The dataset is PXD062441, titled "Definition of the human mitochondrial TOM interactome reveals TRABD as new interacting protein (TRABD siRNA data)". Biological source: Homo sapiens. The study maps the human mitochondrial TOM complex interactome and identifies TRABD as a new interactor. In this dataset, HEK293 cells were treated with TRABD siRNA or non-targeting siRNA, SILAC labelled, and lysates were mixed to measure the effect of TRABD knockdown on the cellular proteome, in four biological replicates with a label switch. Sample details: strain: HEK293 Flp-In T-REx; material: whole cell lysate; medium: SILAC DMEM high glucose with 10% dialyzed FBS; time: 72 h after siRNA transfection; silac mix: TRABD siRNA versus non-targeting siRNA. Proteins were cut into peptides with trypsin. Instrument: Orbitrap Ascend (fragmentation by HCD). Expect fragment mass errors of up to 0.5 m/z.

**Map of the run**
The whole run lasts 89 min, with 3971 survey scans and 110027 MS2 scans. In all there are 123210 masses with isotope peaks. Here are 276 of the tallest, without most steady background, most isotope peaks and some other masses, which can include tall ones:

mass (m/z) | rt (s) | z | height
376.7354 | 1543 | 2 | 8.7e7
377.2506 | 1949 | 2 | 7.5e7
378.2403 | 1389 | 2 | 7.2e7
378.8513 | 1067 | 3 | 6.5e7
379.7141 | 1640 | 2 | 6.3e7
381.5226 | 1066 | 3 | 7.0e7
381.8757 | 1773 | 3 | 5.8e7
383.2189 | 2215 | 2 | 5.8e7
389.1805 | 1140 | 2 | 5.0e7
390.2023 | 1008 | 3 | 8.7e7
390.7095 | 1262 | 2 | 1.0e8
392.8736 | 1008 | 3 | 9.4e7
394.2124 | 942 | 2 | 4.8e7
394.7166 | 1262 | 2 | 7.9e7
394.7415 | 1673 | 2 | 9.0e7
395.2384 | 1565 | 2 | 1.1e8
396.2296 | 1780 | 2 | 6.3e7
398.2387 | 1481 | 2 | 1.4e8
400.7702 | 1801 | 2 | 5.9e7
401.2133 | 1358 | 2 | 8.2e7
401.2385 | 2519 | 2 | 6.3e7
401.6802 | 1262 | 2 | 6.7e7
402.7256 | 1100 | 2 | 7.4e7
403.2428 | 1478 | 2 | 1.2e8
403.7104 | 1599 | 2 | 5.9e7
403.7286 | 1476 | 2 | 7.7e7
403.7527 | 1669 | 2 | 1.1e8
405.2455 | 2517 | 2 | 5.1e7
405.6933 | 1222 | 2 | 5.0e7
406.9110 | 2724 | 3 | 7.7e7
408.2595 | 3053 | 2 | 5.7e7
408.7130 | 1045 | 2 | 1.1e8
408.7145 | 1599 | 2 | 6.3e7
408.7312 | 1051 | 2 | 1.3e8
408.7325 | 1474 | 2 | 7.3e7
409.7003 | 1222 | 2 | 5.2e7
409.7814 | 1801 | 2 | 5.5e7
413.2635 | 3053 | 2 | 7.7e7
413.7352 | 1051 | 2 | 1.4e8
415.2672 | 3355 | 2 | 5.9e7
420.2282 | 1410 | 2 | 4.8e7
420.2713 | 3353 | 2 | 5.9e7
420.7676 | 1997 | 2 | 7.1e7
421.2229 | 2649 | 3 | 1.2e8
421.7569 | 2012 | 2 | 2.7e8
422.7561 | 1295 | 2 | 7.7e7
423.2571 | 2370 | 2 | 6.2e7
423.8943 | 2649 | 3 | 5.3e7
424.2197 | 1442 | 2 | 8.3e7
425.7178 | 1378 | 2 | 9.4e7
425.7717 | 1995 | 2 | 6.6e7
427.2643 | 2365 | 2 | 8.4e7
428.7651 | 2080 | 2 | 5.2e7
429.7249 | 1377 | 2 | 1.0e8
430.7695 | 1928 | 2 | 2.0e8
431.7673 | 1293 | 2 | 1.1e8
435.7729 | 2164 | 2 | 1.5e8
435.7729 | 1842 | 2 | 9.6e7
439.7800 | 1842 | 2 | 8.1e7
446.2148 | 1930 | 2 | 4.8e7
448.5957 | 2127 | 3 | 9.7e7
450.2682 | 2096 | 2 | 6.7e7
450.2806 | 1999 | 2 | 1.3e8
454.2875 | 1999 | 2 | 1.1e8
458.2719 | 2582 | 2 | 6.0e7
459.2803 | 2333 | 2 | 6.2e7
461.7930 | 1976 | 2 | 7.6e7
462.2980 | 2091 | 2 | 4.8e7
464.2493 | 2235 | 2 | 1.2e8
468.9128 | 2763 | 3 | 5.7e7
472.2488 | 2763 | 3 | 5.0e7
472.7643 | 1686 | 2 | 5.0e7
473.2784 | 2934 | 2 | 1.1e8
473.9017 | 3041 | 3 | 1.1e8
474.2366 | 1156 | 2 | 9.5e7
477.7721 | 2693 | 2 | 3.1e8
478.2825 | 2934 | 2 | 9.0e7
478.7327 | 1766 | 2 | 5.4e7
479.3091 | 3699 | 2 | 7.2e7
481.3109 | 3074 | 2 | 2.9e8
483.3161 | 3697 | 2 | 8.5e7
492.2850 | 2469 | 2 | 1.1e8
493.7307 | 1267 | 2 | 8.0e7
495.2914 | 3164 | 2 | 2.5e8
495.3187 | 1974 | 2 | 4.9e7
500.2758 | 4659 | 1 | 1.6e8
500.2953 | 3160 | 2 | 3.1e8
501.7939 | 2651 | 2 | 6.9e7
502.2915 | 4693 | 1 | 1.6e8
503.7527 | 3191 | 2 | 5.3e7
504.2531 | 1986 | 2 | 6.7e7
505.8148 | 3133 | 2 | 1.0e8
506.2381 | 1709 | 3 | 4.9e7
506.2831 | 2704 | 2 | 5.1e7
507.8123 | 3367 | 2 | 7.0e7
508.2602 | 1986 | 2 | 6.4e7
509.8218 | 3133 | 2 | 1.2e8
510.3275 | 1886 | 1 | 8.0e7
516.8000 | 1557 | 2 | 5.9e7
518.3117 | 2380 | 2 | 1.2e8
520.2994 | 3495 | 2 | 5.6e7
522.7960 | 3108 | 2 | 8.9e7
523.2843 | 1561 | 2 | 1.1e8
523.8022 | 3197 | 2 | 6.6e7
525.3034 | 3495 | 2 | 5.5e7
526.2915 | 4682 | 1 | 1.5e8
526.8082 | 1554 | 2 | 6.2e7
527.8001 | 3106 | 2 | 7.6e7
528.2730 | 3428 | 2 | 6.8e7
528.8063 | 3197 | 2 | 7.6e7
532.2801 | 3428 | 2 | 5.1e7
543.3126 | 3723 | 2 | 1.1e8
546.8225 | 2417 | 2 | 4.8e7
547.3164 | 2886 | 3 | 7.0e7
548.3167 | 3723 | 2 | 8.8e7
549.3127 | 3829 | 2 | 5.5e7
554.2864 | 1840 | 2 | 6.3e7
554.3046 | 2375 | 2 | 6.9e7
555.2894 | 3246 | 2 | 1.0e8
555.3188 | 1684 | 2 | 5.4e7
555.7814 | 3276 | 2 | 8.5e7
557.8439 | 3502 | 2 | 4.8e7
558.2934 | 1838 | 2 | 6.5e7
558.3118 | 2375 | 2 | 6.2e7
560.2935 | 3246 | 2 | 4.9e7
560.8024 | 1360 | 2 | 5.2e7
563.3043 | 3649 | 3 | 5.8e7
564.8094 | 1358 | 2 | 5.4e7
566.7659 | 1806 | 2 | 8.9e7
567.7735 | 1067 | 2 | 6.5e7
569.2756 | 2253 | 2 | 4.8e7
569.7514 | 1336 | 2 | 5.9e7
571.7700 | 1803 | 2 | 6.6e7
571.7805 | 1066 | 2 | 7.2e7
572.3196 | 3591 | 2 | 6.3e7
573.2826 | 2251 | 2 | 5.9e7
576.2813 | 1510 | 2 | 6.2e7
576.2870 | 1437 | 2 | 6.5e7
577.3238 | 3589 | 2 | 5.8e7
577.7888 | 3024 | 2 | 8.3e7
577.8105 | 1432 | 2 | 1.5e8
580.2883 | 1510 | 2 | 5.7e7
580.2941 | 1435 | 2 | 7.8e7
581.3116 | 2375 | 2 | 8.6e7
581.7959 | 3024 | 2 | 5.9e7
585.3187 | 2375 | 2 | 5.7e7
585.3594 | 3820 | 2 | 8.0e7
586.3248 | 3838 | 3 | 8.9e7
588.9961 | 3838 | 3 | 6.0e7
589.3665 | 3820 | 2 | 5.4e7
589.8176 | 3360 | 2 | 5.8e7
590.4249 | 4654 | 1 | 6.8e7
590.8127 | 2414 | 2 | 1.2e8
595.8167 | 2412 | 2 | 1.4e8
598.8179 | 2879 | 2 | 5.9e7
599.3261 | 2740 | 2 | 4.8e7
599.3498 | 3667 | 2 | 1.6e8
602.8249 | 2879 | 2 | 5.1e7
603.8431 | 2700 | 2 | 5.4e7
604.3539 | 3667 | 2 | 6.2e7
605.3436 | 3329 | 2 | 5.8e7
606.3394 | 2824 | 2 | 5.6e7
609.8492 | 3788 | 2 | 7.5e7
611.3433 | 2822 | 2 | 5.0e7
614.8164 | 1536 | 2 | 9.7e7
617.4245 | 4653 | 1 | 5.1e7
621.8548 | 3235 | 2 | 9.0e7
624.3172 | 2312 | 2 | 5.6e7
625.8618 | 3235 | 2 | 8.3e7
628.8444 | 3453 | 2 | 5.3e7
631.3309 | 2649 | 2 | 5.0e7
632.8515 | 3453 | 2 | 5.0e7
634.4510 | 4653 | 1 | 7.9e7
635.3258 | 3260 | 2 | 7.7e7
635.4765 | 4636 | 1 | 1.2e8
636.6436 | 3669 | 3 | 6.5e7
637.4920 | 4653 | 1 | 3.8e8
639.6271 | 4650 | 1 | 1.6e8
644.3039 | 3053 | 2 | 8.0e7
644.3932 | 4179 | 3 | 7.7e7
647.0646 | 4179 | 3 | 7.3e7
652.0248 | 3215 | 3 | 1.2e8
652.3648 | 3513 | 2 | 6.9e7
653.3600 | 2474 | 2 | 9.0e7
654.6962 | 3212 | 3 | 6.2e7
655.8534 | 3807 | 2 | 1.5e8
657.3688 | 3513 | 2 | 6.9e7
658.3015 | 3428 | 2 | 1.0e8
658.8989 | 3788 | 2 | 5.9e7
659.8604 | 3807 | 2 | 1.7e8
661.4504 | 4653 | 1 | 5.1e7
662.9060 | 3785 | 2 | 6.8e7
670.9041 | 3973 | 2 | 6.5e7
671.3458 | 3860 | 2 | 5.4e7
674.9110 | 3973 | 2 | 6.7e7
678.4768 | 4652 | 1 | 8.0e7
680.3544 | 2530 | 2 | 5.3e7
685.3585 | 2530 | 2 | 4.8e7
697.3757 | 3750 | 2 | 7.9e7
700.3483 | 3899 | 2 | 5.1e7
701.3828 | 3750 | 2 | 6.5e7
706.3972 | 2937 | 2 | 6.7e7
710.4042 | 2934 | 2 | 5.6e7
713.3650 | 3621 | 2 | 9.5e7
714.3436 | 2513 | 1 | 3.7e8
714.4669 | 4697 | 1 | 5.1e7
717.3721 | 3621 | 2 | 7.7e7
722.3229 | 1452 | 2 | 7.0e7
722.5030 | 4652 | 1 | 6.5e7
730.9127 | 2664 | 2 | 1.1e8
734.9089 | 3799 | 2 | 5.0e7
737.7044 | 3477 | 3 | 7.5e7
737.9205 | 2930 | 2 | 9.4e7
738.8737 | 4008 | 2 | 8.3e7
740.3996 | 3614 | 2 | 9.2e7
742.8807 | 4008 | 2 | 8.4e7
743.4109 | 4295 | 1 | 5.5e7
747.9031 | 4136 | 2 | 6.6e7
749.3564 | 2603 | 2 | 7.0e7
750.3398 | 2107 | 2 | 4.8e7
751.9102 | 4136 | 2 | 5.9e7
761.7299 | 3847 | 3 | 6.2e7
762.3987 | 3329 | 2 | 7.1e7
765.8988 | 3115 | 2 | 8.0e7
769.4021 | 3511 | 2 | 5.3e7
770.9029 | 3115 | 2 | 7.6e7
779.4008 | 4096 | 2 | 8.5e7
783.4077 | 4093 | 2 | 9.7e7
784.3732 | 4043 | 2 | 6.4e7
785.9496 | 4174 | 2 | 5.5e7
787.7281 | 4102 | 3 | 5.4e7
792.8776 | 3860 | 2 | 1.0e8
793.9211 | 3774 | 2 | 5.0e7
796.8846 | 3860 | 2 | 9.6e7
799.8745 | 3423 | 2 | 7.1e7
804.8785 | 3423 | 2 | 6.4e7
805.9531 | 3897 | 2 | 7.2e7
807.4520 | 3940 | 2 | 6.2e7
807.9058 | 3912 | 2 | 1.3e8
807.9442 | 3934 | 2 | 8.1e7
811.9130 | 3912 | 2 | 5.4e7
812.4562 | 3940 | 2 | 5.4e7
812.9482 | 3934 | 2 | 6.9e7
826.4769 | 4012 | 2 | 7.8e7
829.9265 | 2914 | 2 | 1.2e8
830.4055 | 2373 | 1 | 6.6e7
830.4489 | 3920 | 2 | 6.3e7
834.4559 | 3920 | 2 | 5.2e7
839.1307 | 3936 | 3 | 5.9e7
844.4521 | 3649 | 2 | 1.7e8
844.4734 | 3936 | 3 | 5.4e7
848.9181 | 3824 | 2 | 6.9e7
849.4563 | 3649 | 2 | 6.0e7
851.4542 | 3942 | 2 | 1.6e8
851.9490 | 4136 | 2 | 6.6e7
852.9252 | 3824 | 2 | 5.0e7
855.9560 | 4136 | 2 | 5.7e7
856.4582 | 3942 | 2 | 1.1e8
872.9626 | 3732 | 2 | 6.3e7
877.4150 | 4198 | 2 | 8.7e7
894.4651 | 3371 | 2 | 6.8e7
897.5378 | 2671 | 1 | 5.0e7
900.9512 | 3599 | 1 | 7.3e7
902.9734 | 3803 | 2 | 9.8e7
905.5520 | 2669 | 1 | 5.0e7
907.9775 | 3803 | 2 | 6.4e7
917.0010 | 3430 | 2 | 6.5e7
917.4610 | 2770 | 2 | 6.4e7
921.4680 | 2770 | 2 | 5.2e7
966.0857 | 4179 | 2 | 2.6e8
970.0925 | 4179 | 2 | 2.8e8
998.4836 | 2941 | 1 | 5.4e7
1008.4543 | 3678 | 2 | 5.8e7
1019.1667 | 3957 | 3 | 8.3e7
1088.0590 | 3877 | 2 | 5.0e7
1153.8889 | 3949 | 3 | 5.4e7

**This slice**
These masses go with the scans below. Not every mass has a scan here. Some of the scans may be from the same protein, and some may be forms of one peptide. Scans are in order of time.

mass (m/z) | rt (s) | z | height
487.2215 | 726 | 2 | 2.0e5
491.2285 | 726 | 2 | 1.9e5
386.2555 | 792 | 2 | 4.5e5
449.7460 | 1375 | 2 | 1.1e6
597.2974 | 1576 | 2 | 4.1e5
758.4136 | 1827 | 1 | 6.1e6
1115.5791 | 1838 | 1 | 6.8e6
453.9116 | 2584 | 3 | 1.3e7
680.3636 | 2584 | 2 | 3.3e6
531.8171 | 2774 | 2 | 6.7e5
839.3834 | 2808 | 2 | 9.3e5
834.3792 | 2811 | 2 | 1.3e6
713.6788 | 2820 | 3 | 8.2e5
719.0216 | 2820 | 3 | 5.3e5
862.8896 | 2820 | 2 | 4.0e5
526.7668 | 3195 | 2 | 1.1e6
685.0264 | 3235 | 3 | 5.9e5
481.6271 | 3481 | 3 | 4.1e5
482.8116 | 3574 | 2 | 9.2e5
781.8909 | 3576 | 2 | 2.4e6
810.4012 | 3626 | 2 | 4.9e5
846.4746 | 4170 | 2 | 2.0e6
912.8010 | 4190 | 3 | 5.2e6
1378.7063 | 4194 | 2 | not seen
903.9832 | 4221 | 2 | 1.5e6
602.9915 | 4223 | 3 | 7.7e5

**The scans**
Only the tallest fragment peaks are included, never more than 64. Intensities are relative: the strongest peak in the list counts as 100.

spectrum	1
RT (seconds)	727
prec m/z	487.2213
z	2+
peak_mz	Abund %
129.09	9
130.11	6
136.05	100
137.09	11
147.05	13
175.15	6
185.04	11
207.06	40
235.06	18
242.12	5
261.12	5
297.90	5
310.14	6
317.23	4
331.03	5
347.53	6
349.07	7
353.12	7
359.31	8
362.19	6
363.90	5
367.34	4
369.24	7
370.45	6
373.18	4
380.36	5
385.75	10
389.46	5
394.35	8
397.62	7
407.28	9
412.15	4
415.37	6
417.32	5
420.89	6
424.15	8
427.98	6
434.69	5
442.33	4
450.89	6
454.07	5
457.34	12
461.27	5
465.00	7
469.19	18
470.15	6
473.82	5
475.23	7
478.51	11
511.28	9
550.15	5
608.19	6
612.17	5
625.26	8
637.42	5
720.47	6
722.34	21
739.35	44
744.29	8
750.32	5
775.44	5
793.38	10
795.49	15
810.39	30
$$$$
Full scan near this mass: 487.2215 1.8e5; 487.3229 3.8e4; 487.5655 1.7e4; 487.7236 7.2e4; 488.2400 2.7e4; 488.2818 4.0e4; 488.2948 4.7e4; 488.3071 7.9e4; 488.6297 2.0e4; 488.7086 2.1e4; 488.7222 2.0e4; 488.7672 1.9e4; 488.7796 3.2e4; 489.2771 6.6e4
Possible sequences:
1. YANNSNYK (99%)
Protein: Protein mago nashi homolog 2 (MAGOHB, Q96A72) (or a close relative)
Ion assignments: 739.35 = y6; 207.06 = a2; 810.39 = y7; 722.34 = y6-17; 235.06 = b2; 147.05 = y1; 478.51 = parent-18^2; 793.38 = y7-17; 129.09 = y1-18; 511.28 = y4; 625.26 = y5; 424.15 = y3; 349.07 = b3; 310.14 = y2; 608.19 = y5-17; 331.03 = b3-18; 550.15 = b5

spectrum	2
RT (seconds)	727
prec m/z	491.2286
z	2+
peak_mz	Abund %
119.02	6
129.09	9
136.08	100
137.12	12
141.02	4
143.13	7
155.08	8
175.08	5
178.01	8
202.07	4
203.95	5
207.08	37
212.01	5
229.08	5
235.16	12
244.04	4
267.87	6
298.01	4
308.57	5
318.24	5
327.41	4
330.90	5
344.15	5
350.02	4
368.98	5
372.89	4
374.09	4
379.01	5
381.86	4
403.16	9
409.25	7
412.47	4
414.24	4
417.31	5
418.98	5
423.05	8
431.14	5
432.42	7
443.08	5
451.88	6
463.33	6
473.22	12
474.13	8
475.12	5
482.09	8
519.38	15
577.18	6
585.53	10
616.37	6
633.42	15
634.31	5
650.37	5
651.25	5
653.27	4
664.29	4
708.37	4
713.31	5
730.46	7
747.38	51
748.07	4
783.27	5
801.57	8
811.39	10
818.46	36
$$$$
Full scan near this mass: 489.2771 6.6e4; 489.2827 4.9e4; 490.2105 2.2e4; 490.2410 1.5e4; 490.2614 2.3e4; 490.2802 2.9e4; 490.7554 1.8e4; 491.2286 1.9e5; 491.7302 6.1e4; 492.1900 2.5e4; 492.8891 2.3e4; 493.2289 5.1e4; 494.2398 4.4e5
Compared with scan 1, this peptide measures about 8.01 Da heavier. The peaks in common include that scan's b2. Shifted by that mass: scan 1's y2 to 318.24, y3 to 432.42, y4 to 519.38, y5 to 633.42, y6 to 747.38.
Possible sequences:
1. YANNSNYK(+8) (99%)
Protein: Protein mago nashi homolog 2 (MAGOHB, Q96A72) (or a close relative)
Ion assignments: 747.38 = y6; 207.08 = a2; 818.46 = y7; 519.38 = y4; 633.42 = y5; 235.16 = b2; 482.09 = parent-18^2; 432.42 = y3; 463.33 = b4; 616.37 = y5-17; 318.24 = y2; 634.31 = y5 iso1; 664.29 = b6

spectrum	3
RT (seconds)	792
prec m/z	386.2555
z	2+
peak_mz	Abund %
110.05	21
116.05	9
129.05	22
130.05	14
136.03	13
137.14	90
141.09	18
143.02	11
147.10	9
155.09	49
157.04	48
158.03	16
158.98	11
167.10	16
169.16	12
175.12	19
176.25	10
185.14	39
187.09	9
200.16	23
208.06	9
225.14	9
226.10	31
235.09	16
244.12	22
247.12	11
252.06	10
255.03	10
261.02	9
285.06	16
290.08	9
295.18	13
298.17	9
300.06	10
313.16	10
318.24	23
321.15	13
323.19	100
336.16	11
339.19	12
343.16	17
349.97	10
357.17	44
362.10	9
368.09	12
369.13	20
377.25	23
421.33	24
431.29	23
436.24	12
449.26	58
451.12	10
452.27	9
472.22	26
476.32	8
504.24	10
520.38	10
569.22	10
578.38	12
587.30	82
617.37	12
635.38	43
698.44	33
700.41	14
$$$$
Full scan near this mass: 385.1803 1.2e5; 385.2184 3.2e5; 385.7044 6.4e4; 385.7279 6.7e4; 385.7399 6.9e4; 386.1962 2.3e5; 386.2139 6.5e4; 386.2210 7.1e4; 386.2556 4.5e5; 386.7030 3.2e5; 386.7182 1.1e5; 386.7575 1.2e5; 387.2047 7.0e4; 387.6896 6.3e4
Possible sequences:
1. K(+8)GAAIPAK(+8) (99%)
Protein: Nucleolin (NCL, P19338)
Ion assignments: 323.19 = y3; 137.14 = y1-18; 449.26 = b5; 155.09 = y1; 635.38 = y7; 226.10 = y2; 431.29 = b5-18; 377.25 = parent-18^2; 318.24 = y7^2 or b4-18; 578.38 = y6; 436.24 = y4; 617.37 = b7; 336.16 = b4; 247.12 = b3-18

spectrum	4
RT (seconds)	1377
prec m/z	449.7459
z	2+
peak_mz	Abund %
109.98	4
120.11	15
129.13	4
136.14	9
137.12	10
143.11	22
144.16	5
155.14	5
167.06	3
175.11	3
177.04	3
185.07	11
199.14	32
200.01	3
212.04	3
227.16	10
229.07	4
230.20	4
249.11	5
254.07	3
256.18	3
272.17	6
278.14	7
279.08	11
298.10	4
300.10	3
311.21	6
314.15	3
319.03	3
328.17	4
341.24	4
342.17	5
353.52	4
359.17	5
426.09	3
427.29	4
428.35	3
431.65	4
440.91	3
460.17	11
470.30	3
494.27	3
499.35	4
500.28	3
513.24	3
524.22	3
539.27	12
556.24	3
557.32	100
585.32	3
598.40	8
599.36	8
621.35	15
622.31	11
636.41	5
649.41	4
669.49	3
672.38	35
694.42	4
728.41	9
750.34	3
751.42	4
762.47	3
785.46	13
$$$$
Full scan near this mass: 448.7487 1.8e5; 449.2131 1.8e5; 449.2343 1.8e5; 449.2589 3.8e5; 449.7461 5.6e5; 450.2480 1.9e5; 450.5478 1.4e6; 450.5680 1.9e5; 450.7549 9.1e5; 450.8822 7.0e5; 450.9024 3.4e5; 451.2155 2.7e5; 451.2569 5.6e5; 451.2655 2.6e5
Possible sequences:
1. LLDPTSSR(+10) (99%)
Protein: Mannosyl-oligosaccharide glucosidase (MOGS, Q13724)
Ion assignments: 557.32 = y5; 672.38 = y6; 199.14 = a2; 785.46 = y7; 539.27 = y5-18; 279.08 = y5^2; 460.17 = y4; 185.07 = y1; 227.16 = b2; 272.17 = y2; 359.17 = y3; 341.24 = y3-18; 314.15 = a3

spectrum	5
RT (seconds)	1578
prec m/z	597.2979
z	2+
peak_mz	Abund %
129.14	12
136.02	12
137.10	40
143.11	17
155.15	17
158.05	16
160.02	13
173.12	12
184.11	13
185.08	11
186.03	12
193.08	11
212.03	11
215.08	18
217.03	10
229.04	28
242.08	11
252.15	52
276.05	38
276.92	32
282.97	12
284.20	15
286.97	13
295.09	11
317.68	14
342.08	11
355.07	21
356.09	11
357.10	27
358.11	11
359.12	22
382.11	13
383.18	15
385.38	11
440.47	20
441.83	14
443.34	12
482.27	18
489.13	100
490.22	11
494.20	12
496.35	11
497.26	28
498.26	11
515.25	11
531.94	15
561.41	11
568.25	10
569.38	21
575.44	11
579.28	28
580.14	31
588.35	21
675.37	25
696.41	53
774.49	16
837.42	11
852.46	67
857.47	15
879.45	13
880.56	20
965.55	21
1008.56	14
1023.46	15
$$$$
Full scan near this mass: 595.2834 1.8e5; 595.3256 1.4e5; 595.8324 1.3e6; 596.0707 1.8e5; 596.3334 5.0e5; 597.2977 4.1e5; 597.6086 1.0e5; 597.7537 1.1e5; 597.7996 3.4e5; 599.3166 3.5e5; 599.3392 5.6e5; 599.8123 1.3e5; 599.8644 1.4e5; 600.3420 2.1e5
Possible sequences:
1. (cam)-GNLGVYQETR (35%)
Protein: CD2 antigen cytoplasmic tail-binding protein 2 (CD2BP2, O95400), if the peptide is right
Ion assignments: 852.46 = y7; 696.41 = y5; 276.05 = y2; 229.04 = b2; 588.35 = parent-18^2; 965.55 = y8; 382.11 = b4-17; 136.02 = imm Y; 342.08 = b3; 515.25 = y4-18; 212.03 = b2-17

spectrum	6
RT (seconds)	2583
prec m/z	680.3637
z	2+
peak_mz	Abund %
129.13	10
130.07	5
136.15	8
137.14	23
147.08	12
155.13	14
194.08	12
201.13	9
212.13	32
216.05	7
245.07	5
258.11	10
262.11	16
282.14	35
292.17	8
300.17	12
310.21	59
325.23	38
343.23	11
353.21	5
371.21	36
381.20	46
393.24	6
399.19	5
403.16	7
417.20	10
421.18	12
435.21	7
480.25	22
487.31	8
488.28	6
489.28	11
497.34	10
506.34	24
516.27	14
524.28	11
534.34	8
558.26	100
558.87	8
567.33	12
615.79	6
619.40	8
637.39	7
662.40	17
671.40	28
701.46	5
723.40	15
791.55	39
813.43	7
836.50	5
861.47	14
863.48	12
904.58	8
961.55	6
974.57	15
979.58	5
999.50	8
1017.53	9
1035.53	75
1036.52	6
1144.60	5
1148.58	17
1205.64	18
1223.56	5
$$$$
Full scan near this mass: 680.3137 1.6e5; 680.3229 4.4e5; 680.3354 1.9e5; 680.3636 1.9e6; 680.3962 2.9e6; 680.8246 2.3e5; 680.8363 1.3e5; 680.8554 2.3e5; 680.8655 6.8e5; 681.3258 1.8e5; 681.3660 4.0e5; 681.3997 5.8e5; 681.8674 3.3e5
Possible sequences:
1. EDLR(+10)LPEGDLGK(+8) (99%)
Protein: Eukaryotic translation initiation factor 5A-1 (EIF5A, P63241) (or a close relative)
Ion assignments: 558.26 = y10^2; 1035.53 = b9; 325.23 = y3; 212.13 = y2; 671.40 = parent-18^2; 506.34 = b4-18; 137.14 = y1-18; 480.25 = y5-17; 1205.64 = b11; 1148.58 = b10; 723.40 = y7; 155.13 = y1; 194.08 = y2-18; 863.48 = b7; 524.28 = b4; 497.34 = y5; 1017.53 = b9-18; 619.40 = b5-18; 637.39 = b5; 1036.52 = b9 iso1; 615.79 = y11^2; 353.21 = y7-18^2; 836.50 = y8; 245.07 = b2

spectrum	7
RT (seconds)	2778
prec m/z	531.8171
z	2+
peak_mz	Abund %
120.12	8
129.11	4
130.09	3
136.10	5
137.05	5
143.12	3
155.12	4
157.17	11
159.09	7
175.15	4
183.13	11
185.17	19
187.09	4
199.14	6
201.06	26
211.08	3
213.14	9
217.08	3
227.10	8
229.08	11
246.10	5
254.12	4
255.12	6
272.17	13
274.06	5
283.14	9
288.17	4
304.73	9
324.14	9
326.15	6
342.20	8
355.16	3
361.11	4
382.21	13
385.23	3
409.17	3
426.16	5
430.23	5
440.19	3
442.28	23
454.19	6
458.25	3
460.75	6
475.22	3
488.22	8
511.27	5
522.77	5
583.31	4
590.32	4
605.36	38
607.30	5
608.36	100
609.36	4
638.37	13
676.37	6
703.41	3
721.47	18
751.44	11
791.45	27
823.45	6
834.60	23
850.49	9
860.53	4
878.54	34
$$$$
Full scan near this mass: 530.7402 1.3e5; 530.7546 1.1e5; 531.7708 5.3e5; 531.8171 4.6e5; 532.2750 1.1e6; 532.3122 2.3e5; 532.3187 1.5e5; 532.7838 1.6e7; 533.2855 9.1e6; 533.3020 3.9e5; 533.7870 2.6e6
Possible sequences:
1. EVLLPEVGAK(+8) (99%)
Protein: Mannosyl-oligosaccharide glucosidase (MOGS, Q13724)
Ion assignments: 608.36 = y6; 201.06 = a2; 834.60 = y8; 721.47 = y7; 382.21 = y4; 229.08 = b2; 283.14 = y3; 304.73 = y6^2; 324.14 = b3-18; 342.20 = b3; 137.05 = y1-18; 522.77 = parent-18^2; 511.27 = y5; 155.12 = y1; 609.36 = y6 iso1; 590.32 = y6-18; 211.08 = b2-18; 703.41 = y7-18

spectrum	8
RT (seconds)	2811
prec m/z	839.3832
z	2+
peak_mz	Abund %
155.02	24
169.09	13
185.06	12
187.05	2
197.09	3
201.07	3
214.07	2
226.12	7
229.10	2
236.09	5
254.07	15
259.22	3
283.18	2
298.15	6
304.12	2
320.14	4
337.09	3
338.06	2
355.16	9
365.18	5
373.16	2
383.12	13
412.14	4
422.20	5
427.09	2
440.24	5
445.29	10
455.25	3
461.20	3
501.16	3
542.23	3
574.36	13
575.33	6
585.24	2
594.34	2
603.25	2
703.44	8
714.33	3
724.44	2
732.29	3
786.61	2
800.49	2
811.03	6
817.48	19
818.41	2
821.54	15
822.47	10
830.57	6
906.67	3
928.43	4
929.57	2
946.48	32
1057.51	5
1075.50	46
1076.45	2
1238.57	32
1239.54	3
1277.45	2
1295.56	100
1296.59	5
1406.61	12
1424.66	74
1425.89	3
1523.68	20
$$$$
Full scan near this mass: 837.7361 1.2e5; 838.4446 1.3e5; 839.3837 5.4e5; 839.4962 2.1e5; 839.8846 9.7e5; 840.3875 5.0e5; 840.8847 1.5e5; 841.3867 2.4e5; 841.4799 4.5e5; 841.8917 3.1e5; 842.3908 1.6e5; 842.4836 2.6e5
Possible sequences:
1. GPVEGYEENEEFLR(+10) (99%)
Protein: Multifunctional methyltransferase subunit TRM112-like protein (TRMT112, Q9UI30)
Ion assignments: 1295.56 = y10; 1424.66 = y11; 1075.50 = y8; 946.48 = y7; 1238.57 = y9; 155.02 = b2; 1523.68 = y12; 817.48 = y6; 254.07 = b3; 383.12 = b4; 574.36 = y4; 1406.61 = y11-18; 185.06 = y1; 445.29 = y3; 355.16 = a4; 703.44 = y5; 226.12 = a3; 811.03 = y13^2; 830.57 = parent-18^2; 298.15 = y2; 1296.59 = y10 iso1; 1057.51 = y8-18; 440.24 = b5; 365.18 = b4-18; 236.09 = b3-18; 422.20 = b5-18; 928.43 = y7-18; 412.14 = a5; 1239.54 = y9 iso1; 732.29 = b7; 714.33 = b7-18; 585.24 = b6-18; 603.25 = b6; 818.41 = y6 iso1; 929.57 = y7-18 iso1

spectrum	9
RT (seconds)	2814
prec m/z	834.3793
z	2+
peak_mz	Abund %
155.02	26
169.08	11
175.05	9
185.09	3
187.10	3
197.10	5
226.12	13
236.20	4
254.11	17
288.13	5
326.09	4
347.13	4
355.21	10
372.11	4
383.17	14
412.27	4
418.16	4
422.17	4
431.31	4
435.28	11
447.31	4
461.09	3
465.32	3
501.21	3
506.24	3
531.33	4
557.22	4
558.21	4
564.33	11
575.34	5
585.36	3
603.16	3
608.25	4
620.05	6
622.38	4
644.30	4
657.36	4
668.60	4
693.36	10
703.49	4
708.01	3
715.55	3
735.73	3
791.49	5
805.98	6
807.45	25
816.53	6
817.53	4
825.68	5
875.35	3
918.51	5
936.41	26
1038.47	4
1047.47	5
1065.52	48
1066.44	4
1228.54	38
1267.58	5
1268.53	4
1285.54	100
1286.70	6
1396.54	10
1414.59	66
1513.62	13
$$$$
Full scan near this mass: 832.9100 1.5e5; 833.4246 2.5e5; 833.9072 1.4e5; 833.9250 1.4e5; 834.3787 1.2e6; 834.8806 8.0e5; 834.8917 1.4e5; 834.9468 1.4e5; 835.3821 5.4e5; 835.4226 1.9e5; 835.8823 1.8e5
Against scan 8, this peptide measures about 10.01 Da lighter. Shared peaks include scan 8's b2, b3, b4 and b6. Shifted by that mass: that scan's y1 to 175.05, y2 to 288.13, y3 to 435.28, y4 to 564.33, y5 to 693.36.
Possible sequences:
1. GPVEGYEENEEFLR (99%)
Protein: Multifunctional methyltransferase subunit TRM112-like protein (TRMT112, Q9UI30)
Ion assignments: 1285.54 = y10; 1414.59 = y11; 1065.52 = y8; 1228.54 = y9; 155.02 = b2; 936.41 = y7; 807.45 = y6; 254.11 = b3; 383.17 = b4; 226.12 = a3; 1513.62 = y12; 564.33 = y4; 435.28 = y3; 1396.54 = y11-18; 693.36 = y5; 355.21 = a4; 175.05 = y1; 805.98 = y13^2; 1286.70 = y10 iso1; 288.13 = y2; 575.34 = a6; 1267.58 = y10-18; 918.51 = y7-18; 1047.47 = y8-18; 422.17 = b5-18; 1066.44 = y8 iso1; 236.20 = b3-18; 412.27 = a5; 418.16 = y3-17; 585.36 = b6-18; 708.01 = y11^2; 603.16 = b6

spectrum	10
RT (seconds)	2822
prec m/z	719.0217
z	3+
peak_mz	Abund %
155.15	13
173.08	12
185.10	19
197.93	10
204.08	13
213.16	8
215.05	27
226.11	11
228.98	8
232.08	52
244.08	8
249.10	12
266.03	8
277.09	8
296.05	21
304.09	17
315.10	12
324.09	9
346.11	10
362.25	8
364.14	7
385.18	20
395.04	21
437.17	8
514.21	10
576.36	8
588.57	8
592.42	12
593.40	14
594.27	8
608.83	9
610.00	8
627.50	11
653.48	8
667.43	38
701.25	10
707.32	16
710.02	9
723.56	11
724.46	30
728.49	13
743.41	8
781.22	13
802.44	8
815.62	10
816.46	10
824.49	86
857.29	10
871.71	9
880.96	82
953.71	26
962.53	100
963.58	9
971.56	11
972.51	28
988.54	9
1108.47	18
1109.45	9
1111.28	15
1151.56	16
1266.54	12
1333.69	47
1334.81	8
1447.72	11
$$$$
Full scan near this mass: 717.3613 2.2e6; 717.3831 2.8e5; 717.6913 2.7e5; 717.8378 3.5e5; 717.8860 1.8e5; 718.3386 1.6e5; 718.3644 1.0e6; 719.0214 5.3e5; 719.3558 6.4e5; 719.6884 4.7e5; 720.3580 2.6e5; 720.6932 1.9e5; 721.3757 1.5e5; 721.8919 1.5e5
Possible sequences:
1. AC(cam)YLSINPQK(+8)DETLETEK(+8) (99%)
Protein: Alpha-centractin (ACTR1A, P61163)
Ion assignments: 962.53 = y16^2; 824.49 = y14^2; 880.96 = y15^2; 232.08 = b2; 1333.69 = y11; 667.43 = y11^2; 724.46 = y12^2; 972.51 = y8; 395.04 = b3; 385.18 = y3; 1108.47 = y9; 204.08 = a2; 728.49 = y6; 781.22 = y13^2; 155.15 = y1; 592.42 = b10^2; 1447.72 = y12; 815.62 = y14-18^2; 514.21 = y4; 1109.45 = y9 iso1; 1334.81 = y11 iso1

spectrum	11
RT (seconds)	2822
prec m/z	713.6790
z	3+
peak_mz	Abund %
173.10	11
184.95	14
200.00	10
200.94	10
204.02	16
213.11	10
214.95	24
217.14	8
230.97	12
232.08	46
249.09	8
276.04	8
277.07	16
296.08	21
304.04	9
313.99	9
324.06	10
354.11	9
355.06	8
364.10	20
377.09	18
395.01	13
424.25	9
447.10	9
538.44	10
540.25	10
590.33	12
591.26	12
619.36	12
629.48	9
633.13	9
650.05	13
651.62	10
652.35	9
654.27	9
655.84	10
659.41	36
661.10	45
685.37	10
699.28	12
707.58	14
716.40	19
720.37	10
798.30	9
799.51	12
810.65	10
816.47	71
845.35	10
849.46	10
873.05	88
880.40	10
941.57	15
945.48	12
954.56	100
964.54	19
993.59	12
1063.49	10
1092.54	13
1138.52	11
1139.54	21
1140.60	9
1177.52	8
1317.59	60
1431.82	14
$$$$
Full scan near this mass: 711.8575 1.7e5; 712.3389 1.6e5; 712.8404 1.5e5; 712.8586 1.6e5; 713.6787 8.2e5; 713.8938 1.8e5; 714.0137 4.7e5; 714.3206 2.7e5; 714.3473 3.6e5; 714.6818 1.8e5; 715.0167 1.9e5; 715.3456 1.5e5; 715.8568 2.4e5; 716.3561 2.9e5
Against scan 10, the neutral mass is about 16.03 Da lighter. Recurring here: that scan's b2 and b3. Moved by the same mass, divided by the ion's charge: scan 10's y9 to 1092.54, y11 to 1317.59, y11^2 to 659.41, y12 to 1431.82, y12^2 to 716.40.
Possible sequences:
1. AC(cam)YLSINPQKDETLETEK (99%)
Protein: Alpha-centractin (ACTR1A, P61163)
Ion assignments: 954.56 = y16^2; 873.05 = y15^2; 816.47 = y14^2; 1317.59 = y11; 232.08 = b2; 659.41 = y11^2; 964.54 = y8; 716.40 = y12^2; 377.09 = y3 or b3-18; 204.02 = a2; 1431.82 = y12; 395.01 = b3; 1092.54 = y9; 619.36 = y5; 720.37 = y6; 849.46 = y7; 276.04 = y2

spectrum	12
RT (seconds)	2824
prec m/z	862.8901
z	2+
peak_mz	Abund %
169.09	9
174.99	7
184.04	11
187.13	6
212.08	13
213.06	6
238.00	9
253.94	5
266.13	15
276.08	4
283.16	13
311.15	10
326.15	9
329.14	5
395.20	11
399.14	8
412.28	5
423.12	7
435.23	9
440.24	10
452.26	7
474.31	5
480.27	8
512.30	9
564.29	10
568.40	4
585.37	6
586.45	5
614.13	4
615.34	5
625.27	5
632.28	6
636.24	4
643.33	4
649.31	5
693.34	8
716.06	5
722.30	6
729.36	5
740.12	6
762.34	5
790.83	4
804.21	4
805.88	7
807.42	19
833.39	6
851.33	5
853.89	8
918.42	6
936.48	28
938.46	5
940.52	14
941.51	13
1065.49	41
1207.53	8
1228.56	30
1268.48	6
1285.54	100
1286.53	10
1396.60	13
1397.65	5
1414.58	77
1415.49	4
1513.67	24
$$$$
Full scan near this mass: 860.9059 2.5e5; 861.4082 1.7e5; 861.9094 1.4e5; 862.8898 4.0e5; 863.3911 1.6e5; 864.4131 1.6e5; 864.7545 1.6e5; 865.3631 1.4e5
Against scan 9, this peptide measures about 57.02 Da heavier. The peaks in common include scan 9's y6, y7, y8, y9, y10, y11, y12 and y13^2. Shifted by that mass: scan 9's b2 to 212.08, b3 to 311.15, b4 to 440.24.
Possible sequences:
1. (cam)-GPVEGYEENEEFLR (75%)
Protein: Multifunctional methyltransferase subunit TRM112-like protein (TRMT112, Q9UI30), if the peptide is right
Ion assignments: 1285.54 = y10; 1414.58 = y11; 1065.49 = y8; 1228.56 = y9; 936.48 = y7; 1513.67 = y12; 807.42 = y6; 212.08 = b2; 1396.60 = y11-18; 283.16 = a3; 184.04 = a2; 564.29 = y4; 440.24 = b4; 311.15 = b3; 1286.53 = y10 iso1; 435.23 = y3; 853.89 = parent-18^2; 693.34 = y5; 805.88 = y13^2; 174.99 = y1; 1268.48 = y10-17; 632.28 = a6; 412.28 = a4; 1415.49 = y11 iso1

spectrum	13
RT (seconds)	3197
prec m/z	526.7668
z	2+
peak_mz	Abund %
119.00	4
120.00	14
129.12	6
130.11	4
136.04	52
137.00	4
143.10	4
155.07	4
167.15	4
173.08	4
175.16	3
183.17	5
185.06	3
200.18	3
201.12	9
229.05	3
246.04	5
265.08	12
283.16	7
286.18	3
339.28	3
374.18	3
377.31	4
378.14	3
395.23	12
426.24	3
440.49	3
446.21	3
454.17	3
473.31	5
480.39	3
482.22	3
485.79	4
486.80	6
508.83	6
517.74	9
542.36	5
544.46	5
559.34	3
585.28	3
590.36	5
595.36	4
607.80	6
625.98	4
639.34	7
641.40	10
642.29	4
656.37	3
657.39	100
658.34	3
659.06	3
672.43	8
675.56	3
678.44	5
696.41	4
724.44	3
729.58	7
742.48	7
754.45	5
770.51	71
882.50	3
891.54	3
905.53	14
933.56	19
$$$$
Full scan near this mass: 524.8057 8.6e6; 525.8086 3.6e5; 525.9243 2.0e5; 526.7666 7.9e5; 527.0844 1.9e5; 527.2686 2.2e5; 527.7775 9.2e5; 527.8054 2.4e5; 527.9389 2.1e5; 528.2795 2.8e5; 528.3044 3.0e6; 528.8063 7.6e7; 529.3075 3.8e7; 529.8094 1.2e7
Possible sequences:
1. R(+10)IDFDLYT (99%)
Protein: CD2 antigen cytoplasmic tail-binding protein 2 (CD2BP2, O95400)
Ion assignments: 657.39 = b5; 770.51 = b6; 136.04 = imm Y; 933.56 = b7; 905.53 = a7; 265.08 = y2-18; 395.23 = b3; 517.74 = parent-18^2; 742.48 = a6; 283.16 = y2; 639.34 = b5-18; 542.36 = b4; 377.31 = b3-18

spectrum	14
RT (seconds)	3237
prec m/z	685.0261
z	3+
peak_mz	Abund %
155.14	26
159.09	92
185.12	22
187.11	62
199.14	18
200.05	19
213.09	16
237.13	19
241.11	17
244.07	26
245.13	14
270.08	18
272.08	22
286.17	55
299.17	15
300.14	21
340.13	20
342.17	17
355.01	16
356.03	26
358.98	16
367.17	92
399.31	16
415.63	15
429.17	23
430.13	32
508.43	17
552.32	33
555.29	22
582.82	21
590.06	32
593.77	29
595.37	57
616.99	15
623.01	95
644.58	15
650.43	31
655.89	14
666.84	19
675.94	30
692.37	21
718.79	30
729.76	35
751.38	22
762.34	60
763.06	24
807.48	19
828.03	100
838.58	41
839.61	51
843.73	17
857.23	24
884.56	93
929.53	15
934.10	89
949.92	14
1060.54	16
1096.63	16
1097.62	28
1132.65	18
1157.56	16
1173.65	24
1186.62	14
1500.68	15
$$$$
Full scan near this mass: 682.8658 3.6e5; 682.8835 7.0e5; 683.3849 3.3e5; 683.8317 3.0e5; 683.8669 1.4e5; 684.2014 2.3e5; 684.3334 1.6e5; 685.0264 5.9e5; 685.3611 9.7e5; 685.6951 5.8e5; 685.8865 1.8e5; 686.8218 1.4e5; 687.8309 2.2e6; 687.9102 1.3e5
Possible sequences:
1. SVVLMSHLGR(+10)PDGVPMPDK(+8) (99%)
Protein: Phosphoglycerate kinase 1 (PGK1, P00558)
Ion assignments: 828.03 = y15^2; 623.01 = y17^3; 884.56 = y16^2; 159.09 = a2; 367.17 = y3; 934.10 = y17^2; 187.11 = b2; 762.34 = y14^2; 595.37 = y5; 286.17 = b3; 729.76 = b14^2; 552.32 = y15^3; 590.06 = y16^3; 650.43 = y12^2; 718.79 = y13^2; 593.77 = y11^2; 155.14 = y1; 751.38 = y7; 270.08 = y2; 399.31 = b4; 949.92 = b18^2; 1186.62 = y11

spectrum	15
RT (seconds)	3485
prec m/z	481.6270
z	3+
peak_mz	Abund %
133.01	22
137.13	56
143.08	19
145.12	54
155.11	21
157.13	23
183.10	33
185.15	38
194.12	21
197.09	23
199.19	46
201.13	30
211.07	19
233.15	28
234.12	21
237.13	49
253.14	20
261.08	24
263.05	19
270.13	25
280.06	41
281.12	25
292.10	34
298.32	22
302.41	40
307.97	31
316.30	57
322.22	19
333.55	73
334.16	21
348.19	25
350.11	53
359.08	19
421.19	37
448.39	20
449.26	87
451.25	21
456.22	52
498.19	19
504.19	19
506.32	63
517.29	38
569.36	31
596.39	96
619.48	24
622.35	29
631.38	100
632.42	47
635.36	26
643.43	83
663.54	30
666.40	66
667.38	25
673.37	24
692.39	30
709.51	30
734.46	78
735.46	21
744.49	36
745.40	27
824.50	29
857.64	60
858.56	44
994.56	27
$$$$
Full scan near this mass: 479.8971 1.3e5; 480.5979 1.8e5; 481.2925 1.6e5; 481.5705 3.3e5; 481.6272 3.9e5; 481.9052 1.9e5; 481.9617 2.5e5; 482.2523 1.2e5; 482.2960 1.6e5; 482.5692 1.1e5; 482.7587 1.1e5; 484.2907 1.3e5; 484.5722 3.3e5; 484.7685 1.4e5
Possible sequences:
1. VHLVGIDIFTGK(+8)K(+8) (99%)
Protein: Eukaryotic translation initiation factor 5A-1 (EIF5A, P63241) (or a close relative)
Ion assignments: 596.39 = y5; 449.26 = y4 or b4; 734.46 = b7; 506.32 = b5; 137.13 = y1-18; 350.11 = b3; 237.13 = b2; 709.51 = y6; 692.39 = y6-17; 663.54 = y12-18^2; 824.50 = y7; 994.56 = y9 or b9; 348.19 = y3; 619.48 = b6; 735.46 = b7 iso1; 155.11 = y1; 322.22 = a3; 498.19 = y9^2 or b9^2

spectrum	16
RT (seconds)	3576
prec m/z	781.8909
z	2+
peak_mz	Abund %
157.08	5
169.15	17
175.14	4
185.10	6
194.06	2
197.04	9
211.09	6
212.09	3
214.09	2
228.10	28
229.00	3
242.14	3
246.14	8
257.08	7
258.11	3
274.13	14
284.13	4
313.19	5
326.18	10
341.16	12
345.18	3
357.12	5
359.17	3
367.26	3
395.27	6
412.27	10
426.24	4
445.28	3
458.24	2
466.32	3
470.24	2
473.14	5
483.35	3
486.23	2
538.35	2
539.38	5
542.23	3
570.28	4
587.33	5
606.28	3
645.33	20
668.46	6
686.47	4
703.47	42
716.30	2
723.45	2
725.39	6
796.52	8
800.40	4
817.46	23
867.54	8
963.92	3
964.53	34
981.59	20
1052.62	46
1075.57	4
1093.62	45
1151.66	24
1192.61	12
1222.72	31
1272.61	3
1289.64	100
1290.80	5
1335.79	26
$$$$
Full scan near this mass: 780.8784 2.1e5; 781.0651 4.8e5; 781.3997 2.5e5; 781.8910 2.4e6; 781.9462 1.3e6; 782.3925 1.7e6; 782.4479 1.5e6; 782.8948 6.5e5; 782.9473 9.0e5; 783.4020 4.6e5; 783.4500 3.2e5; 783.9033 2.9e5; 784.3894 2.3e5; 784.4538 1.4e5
Possible sequences:
1. IC(cam)PVEFNPNFVAR (99%)
Protein: Multifunctional methyltransferase subunit TRM112-like protein (TRMT112, Q9UI30)
Ion assignments: 1289.64 = y11; 1093.62 = y9; 703.47 = y6; 964.53 = y8; 228.10 = y2-18; 817.46 = y7; 645.33 = y11^2; 274.13 = b2; 1192.61 = y10; 257.08 = b2-17; 725.39 = y12^2; 1290.80 = y11 iso1; 157.08 = y1-18; 1075.57 = y9-18; 686.47 = y6-17; 175.14 = y1; 800.40 = y7-17; 345.18 = y3; 1272.61 = y11-17; 606.28 = y5; 470.24 = b4

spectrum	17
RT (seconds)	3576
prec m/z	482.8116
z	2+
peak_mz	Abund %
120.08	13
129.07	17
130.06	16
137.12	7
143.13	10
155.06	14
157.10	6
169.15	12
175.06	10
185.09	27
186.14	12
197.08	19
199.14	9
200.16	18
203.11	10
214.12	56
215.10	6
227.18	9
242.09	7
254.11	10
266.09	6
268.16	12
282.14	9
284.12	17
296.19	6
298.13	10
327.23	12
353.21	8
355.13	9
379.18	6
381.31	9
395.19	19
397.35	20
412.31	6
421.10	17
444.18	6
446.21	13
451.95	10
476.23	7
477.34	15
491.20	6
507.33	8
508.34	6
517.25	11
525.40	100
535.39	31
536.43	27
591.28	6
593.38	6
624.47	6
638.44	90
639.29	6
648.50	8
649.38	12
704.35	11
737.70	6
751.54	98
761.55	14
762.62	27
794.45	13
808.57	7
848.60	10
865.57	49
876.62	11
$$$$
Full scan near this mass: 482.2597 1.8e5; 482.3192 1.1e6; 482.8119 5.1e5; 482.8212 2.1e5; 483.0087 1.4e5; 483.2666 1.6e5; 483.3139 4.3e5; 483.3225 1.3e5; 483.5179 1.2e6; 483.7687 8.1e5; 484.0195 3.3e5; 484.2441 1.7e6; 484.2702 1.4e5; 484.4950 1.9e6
Possible sequences:
1. VNLLQIVR(+10) (99%)
Protein: NADH dehydrogenase [ubiquinone] 1 beta subcomplex subunit 1 (NDUFB1, O75438)
Ion assignments: 525.40 = y4; 751.54 = y6; 638.44 = y5; 214.12 = b2; 865.57 = y7; 185.09 = y1; 397.35 = y3; 197.08 = b2-17; 284.12 = y2; 327.23 = b3; 507.33 = y4-18; 639.29 = y5 iso1; 412.31 = a4

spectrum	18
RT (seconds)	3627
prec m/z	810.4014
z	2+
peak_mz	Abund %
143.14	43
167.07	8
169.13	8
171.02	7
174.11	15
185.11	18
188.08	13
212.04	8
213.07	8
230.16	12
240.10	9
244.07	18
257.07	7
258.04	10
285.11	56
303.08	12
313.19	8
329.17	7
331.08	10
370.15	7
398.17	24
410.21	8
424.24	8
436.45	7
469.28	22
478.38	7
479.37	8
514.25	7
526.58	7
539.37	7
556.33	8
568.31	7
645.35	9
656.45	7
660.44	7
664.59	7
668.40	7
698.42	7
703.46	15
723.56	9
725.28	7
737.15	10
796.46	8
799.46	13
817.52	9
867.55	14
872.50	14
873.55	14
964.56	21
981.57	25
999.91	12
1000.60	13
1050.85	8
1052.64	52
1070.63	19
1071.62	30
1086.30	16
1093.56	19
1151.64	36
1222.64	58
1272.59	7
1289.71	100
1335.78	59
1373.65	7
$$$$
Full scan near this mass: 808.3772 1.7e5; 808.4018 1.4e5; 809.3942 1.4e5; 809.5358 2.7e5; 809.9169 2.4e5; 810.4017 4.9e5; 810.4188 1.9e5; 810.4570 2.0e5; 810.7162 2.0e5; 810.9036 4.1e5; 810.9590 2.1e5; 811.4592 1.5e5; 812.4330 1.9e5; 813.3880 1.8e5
Against scan 16, the neutral mass is about 57.02 Da heavier. The peaks in common include that scan's y6, y7, y8, y9, y11, y11^2 and y12^2. Moved by the same mass: scan 16's b2 to 331.08.
Possible sequences:
1. (cam)-IC(cam)PVEFNPNFVAR (80%)
Protein: Multifunctional methyltransferase subunit TRM112-like protein (TRMT112, Q9UI30), if the peptide is right
Ion assignments: 1289.71 = y11; 143.14 = a1; 964.56 = y8; 1093.56 = y9; 703.46 = y6; 799.46 = y7-18; 303.08 = a2; 331.08 = b2; 645.35 = y11^2; 817.52 = y7; 313.19 = b2-18; 410.21 = b3-18; 725.28 = y12^2; 656.45 = b5; 171.02 = b1; 1272.59 = y11-17

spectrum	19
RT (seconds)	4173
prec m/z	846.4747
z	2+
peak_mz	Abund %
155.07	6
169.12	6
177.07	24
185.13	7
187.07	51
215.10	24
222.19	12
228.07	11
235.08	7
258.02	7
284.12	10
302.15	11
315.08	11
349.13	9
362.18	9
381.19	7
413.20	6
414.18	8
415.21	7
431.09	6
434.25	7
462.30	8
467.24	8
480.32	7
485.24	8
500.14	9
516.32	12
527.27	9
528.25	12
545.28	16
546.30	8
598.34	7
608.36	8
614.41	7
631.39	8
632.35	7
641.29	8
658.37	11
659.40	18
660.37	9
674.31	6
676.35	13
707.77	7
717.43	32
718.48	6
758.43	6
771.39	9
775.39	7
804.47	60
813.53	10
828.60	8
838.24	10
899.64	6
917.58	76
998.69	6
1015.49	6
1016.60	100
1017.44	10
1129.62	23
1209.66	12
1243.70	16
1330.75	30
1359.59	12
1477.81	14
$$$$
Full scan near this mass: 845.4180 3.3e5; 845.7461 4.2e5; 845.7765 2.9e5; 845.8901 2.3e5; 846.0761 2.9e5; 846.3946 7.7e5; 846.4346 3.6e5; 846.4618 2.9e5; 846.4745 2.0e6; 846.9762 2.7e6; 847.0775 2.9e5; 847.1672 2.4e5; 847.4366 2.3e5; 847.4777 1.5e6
Possible sequences:
1. TLFSNIVLSGGSTLFK(+8) (99%)
Protein: Alpha-centractin (ACTR1A, P61163)
Ion assignments: 1016.60 = y10; 917.58 = y9; 804.47 = y8; 187.07 = a2; 717.43 = y7; 1330.75 = y13; 215.10 = b2; 1129.62 = y11; 659.40 = b6-17; 545.28 = b5-18; 1243.70 = y12; 1477.81 = y14; 676.35 = b6; 516.32 = y4; 302.15 = y2; 658.37 = b6-18; 284.12 = y2-18; 1017.44 = y10 iso1; 838.24 = parent-17^2; 660.37 = y6; 362.18 = b3; 775.39 = b7; 1015.49 = b10-17; 899.64 = y9-18; 155.07 = y1; 998.69 = y10-18; 718.48 = y7 iso1; 758.43 = b7-17; 431.09 = b4-18

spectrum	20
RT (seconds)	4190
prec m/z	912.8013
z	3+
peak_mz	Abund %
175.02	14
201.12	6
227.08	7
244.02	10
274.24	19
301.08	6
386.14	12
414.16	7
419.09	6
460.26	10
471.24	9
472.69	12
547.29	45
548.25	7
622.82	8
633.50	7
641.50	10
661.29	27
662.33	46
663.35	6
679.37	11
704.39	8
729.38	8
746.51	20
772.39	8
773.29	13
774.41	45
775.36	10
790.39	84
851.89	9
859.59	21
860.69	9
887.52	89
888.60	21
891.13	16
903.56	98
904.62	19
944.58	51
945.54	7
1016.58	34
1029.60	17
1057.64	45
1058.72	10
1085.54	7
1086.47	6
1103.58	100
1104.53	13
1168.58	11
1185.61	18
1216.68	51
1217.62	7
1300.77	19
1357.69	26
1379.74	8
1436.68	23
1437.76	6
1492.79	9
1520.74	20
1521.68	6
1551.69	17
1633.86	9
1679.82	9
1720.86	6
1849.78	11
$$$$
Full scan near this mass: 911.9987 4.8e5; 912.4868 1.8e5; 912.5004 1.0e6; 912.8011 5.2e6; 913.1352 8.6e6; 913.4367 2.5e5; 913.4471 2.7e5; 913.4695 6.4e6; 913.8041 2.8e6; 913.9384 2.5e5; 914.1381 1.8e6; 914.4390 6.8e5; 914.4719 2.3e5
Possible sequences:
1. RNDFQLIGIQDGYLSLLQDSGEVR (99%)
Protein: Eukaryotic translation initiation factor 5A-1 (EIF5A, P63241)
Ion assignments: 1103.58 = y10; 903.56 = y8; 887.52 = b7; 790.39 = y7; 1216.68 = y11; 944.58 = b8; 662.33 = y6; 1057.64 = b9; 774.41 = b6; 547.29 = y5; 1016.58 = y9; 661.29 = b5; 1357.69 = b12; 1436.68 = y13; 859.59 = a7; 888.60 = b7 iso1; 1520.74 = b13; 746.51 = a6; 1300.77 = b11; 904.62 = y8 iso1; 274.24 = y2; 1185.61 = b10; 1551.69 = y14; 175.02 = y1; 773.29 = y7-17; 1104.53 = y10 iso1; 386.14 = b3; 472.69 = b8^2; 1168.58 = b10-17; 679.37 = b12^2; 775.36 = b6 iso1; 460.26 = y4; 1058.72 = b9 iso1; 851.89 = b15-18^2; 1492.79 = a13; 1633.86 = b14; 1679.82 = y15; 1379.74 = y12; 772.39 = y7-18; 1217.62 = y11 iso1; 548.25 = y5 iso1; 945.54 = b8 iso1; 1085.54 = y10-18; 663.35 = y6 iso1; 1521.68 = b13 iso1; 1437.76 = y13 iso1; 1720.86 = b15

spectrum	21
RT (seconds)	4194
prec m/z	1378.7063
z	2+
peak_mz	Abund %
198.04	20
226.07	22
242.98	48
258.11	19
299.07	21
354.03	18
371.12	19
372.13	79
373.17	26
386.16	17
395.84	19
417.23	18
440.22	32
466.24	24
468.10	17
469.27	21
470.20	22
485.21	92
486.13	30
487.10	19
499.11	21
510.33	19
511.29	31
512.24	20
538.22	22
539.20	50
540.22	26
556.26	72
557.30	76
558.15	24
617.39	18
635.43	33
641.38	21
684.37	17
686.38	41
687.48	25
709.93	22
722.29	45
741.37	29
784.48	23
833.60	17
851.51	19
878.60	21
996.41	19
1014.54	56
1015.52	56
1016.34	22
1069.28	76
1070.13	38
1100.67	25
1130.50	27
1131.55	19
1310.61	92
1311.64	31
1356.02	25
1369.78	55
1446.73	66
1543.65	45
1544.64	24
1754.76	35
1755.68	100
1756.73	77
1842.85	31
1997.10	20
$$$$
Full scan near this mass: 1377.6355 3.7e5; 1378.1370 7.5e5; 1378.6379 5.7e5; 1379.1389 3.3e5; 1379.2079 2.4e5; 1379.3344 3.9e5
Possible sequences:
1. R(+10)NDFQLIGIQDGYLSLLQDSGEVR(+10) (90%)
Protein: Eukaryotic translation initiation factor 5A-1 (EIF5A, P63241)
Ion assignments: 1310.61 = b11; 557.30 = y5; 1446.73 = y13; 1369.78 = parent-18^2; 1311.64 = b11 iso1; 1100.67 = b19^2; 558.15 = y5 iso1; 784.48 = b6; 470.20 = y4; 684.37 = b12^2

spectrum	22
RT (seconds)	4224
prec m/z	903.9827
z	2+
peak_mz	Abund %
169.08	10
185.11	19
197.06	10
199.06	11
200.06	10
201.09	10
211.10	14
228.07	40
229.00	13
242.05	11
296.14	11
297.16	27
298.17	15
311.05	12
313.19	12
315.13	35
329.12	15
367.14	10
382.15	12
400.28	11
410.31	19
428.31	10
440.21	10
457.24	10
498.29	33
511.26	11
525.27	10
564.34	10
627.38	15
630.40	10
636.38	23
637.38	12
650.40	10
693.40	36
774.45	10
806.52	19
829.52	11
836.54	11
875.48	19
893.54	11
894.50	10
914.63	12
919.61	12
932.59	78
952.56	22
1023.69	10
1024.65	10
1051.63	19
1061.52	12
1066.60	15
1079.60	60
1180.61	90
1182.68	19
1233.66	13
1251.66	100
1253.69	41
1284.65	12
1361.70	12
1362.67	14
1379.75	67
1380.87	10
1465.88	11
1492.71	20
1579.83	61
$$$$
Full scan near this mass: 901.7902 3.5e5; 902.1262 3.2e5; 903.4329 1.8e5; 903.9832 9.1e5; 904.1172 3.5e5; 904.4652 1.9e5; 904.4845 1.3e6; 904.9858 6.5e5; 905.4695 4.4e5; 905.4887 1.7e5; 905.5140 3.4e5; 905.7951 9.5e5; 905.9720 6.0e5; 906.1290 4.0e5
Possible sequences:
1. VQSLQATFGTFESILR(+10) (99%)
Protein: Cytoskeleton-associated protein 4 (CKAP4, Q07065)
Ion assignments: 1251.66 = y11; 1180.61 = y10; 932.59 = y8; 1379.75 = y12; 1579.83 = y14; 1079.60 = y9; 228.07 = b2; 315.13 = b3; 498.29 = y4; 297.16 = b3-18; 1492.71 = y13 or b14-17; 410.31 = b4-18; 185.11 = y1; 875.48 = y7 or b8; 298.17 = y2 or b3-17; 627.38 = y5 or b6; 211.10 = b2-17; 1362.67 = y12-17; 1233.66 = y11-18; 1361.70 = y12-18; 1061.52 = y9-18; 400.28 = a4; 428.31 = b4; 1380.87 = y12 iso1; 774.45 = y6

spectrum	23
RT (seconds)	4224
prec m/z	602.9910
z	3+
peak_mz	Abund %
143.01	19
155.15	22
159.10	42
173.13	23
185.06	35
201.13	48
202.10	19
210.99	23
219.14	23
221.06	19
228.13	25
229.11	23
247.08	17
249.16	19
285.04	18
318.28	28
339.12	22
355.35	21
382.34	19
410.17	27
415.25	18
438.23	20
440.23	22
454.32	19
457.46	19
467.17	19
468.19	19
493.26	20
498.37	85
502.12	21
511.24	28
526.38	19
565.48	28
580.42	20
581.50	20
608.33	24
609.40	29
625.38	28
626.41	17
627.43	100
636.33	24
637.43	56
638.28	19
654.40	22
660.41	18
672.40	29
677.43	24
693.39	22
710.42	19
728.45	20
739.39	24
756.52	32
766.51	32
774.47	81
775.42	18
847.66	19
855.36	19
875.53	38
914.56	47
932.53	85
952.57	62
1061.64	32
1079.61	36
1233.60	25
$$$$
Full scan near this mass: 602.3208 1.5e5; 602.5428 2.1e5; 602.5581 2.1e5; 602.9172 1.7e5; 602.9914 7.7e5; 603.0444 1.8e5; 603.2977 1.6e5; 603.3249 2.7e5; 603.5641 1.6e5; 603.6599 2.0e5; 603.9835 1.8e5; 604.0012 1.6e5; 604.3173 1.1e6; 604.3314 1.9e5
The same neutral mass as scan 22, at another charge and at about the same time. Recurring here: that scan's b2, y1, y4, y6 and y9.
Possible sequences:
1. VQSLQATFGTFESILR(+10) (99%)
Protein: Cytoskeleton-associated protein 4 (CKAP4, Q07065)
Ion assignments: 627.43 = y5 or b6; 932.53 = y8 or b9; 498.37 = y4; 774.47 = y6; 914.56 = b9-18 or y8-18; 875.53 = y7 or b8; 1079.61 = y9; 185.06 = y1; 609.40 = b6-18 or y5-18; 228.13 = b2; 438.23 = b8^2 or y7^2; 728.45 = b7; 710.42 = b7-18; 467.17 = y8^2 or b9^2; 775.42 = y6 iso1

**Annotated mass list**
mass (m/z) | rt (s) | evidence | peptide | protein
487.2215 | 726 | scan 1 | YANNSNYK | MAGOHB (or a close relative)
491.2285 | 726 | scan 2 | YANNSNYK(+8) | MAGOHB (or a close relative)
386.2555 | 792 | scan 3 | K(+8)GAAIPAK(+8) | NCL
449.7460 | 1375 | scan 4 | LLDPTSSR(+10) | MOGS
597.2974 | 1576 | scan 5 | (cam)-GNLGVYQETR (only a guess) | CD2BP2, if the peptide is right
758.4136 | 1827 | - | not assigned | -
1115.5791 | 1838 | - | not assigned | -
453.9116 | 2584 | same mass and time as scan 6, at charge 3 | EDLR(+10)LPEGDLGK(+8) | EIF5A (or a close relative)
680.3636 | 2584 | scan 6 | EDLR(+10)LPEGDLGK(+8) | EIF5A (or a close relative)
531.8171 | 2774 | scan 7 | EVLLPEVGAK(+8) | MOGS
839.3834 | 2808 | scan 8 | GPVEGYEENEEFLR(+10) | TRMT112
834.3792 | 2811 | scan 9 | GPVEGYEENEEFLR | TRMT112
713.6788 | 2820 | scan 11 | AC(cam)YLSINPQKDETLETEK | ACTR1A
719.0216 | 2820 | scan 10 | AC(cam)YLSINPQK(+8)DETLETEK(+8) | ACTR1A
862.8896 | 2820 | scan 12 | (cam)-GPVEGYEENEEFLR (uncertain) | TRMT112, if the peptide is right
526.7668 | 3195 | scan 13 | R(+10)IDFDLYT | CD2BP2
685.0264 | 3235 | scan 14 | SVVLMSHLGR(+10)PDGVPMPDK(+8) | PGK1
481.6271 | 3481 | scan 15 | VHLVGIDIFTGK(+8)K(+8) | EIF5A (or a close relative)
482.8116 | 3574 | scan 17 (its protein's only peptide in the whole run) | VNLLQIVR(+10) | NDUFB1 (rests on one peptide)
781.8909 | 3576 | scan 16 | IC(cam)PVEFNPNFVAR | TRMT112
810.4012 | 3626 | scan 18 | (cam)-IC(cam)PVEFNPNFVAR (uncertain) | TRMT112, if the peptide is right
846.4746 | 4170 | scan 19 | TLFSNIVLSGGSTLFK(+8) | ACTR1A
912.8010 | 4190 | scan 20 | RNDFQLIGIQDGYLSLLQDSGEVR | EIF5A
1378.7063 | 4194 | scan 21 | R(+10)NDFQLIGIQDGYLSLLQDSGEVR(+10) | EIF5A
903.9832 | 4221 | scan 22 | VQSLQATFGTFESILR(+10) | CKAP4
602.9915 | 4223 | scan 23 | VQSLQATFGTFESILR(+10) | CKAP4

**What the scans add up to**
- Scans 4 and 7: 2 peptides of Mannosyl-oligosaccharide glucosidase (MOGS, Q13724). These scans cover residues 215-224 and 701-708 of its 837 residues.
- Scans 6, 15, 20 and 21: 3 peptides of Eukaryotic translation initiation factor 5A-1 (EIF5A, P63241). These scans cover residues 56-68 and 86-121 of its 154 residues. 2 of the peptides could also come from a close relative.
- Scans 8, 9 and 16: 2 peptides of Multifunctional methyltransferase subunit TRM112-like protein (TRMT112, Q9UI30). These scans cover residues 32-44 and 69-82 of its 125 residues. Scans 12 and 18 may belong here too.
- Scans 10, 11 and 19: 2 peptides of Alpha-centractin (ACTR1A, P61163). These scans cover residues 221-238 and 293-308 of its 376 residues.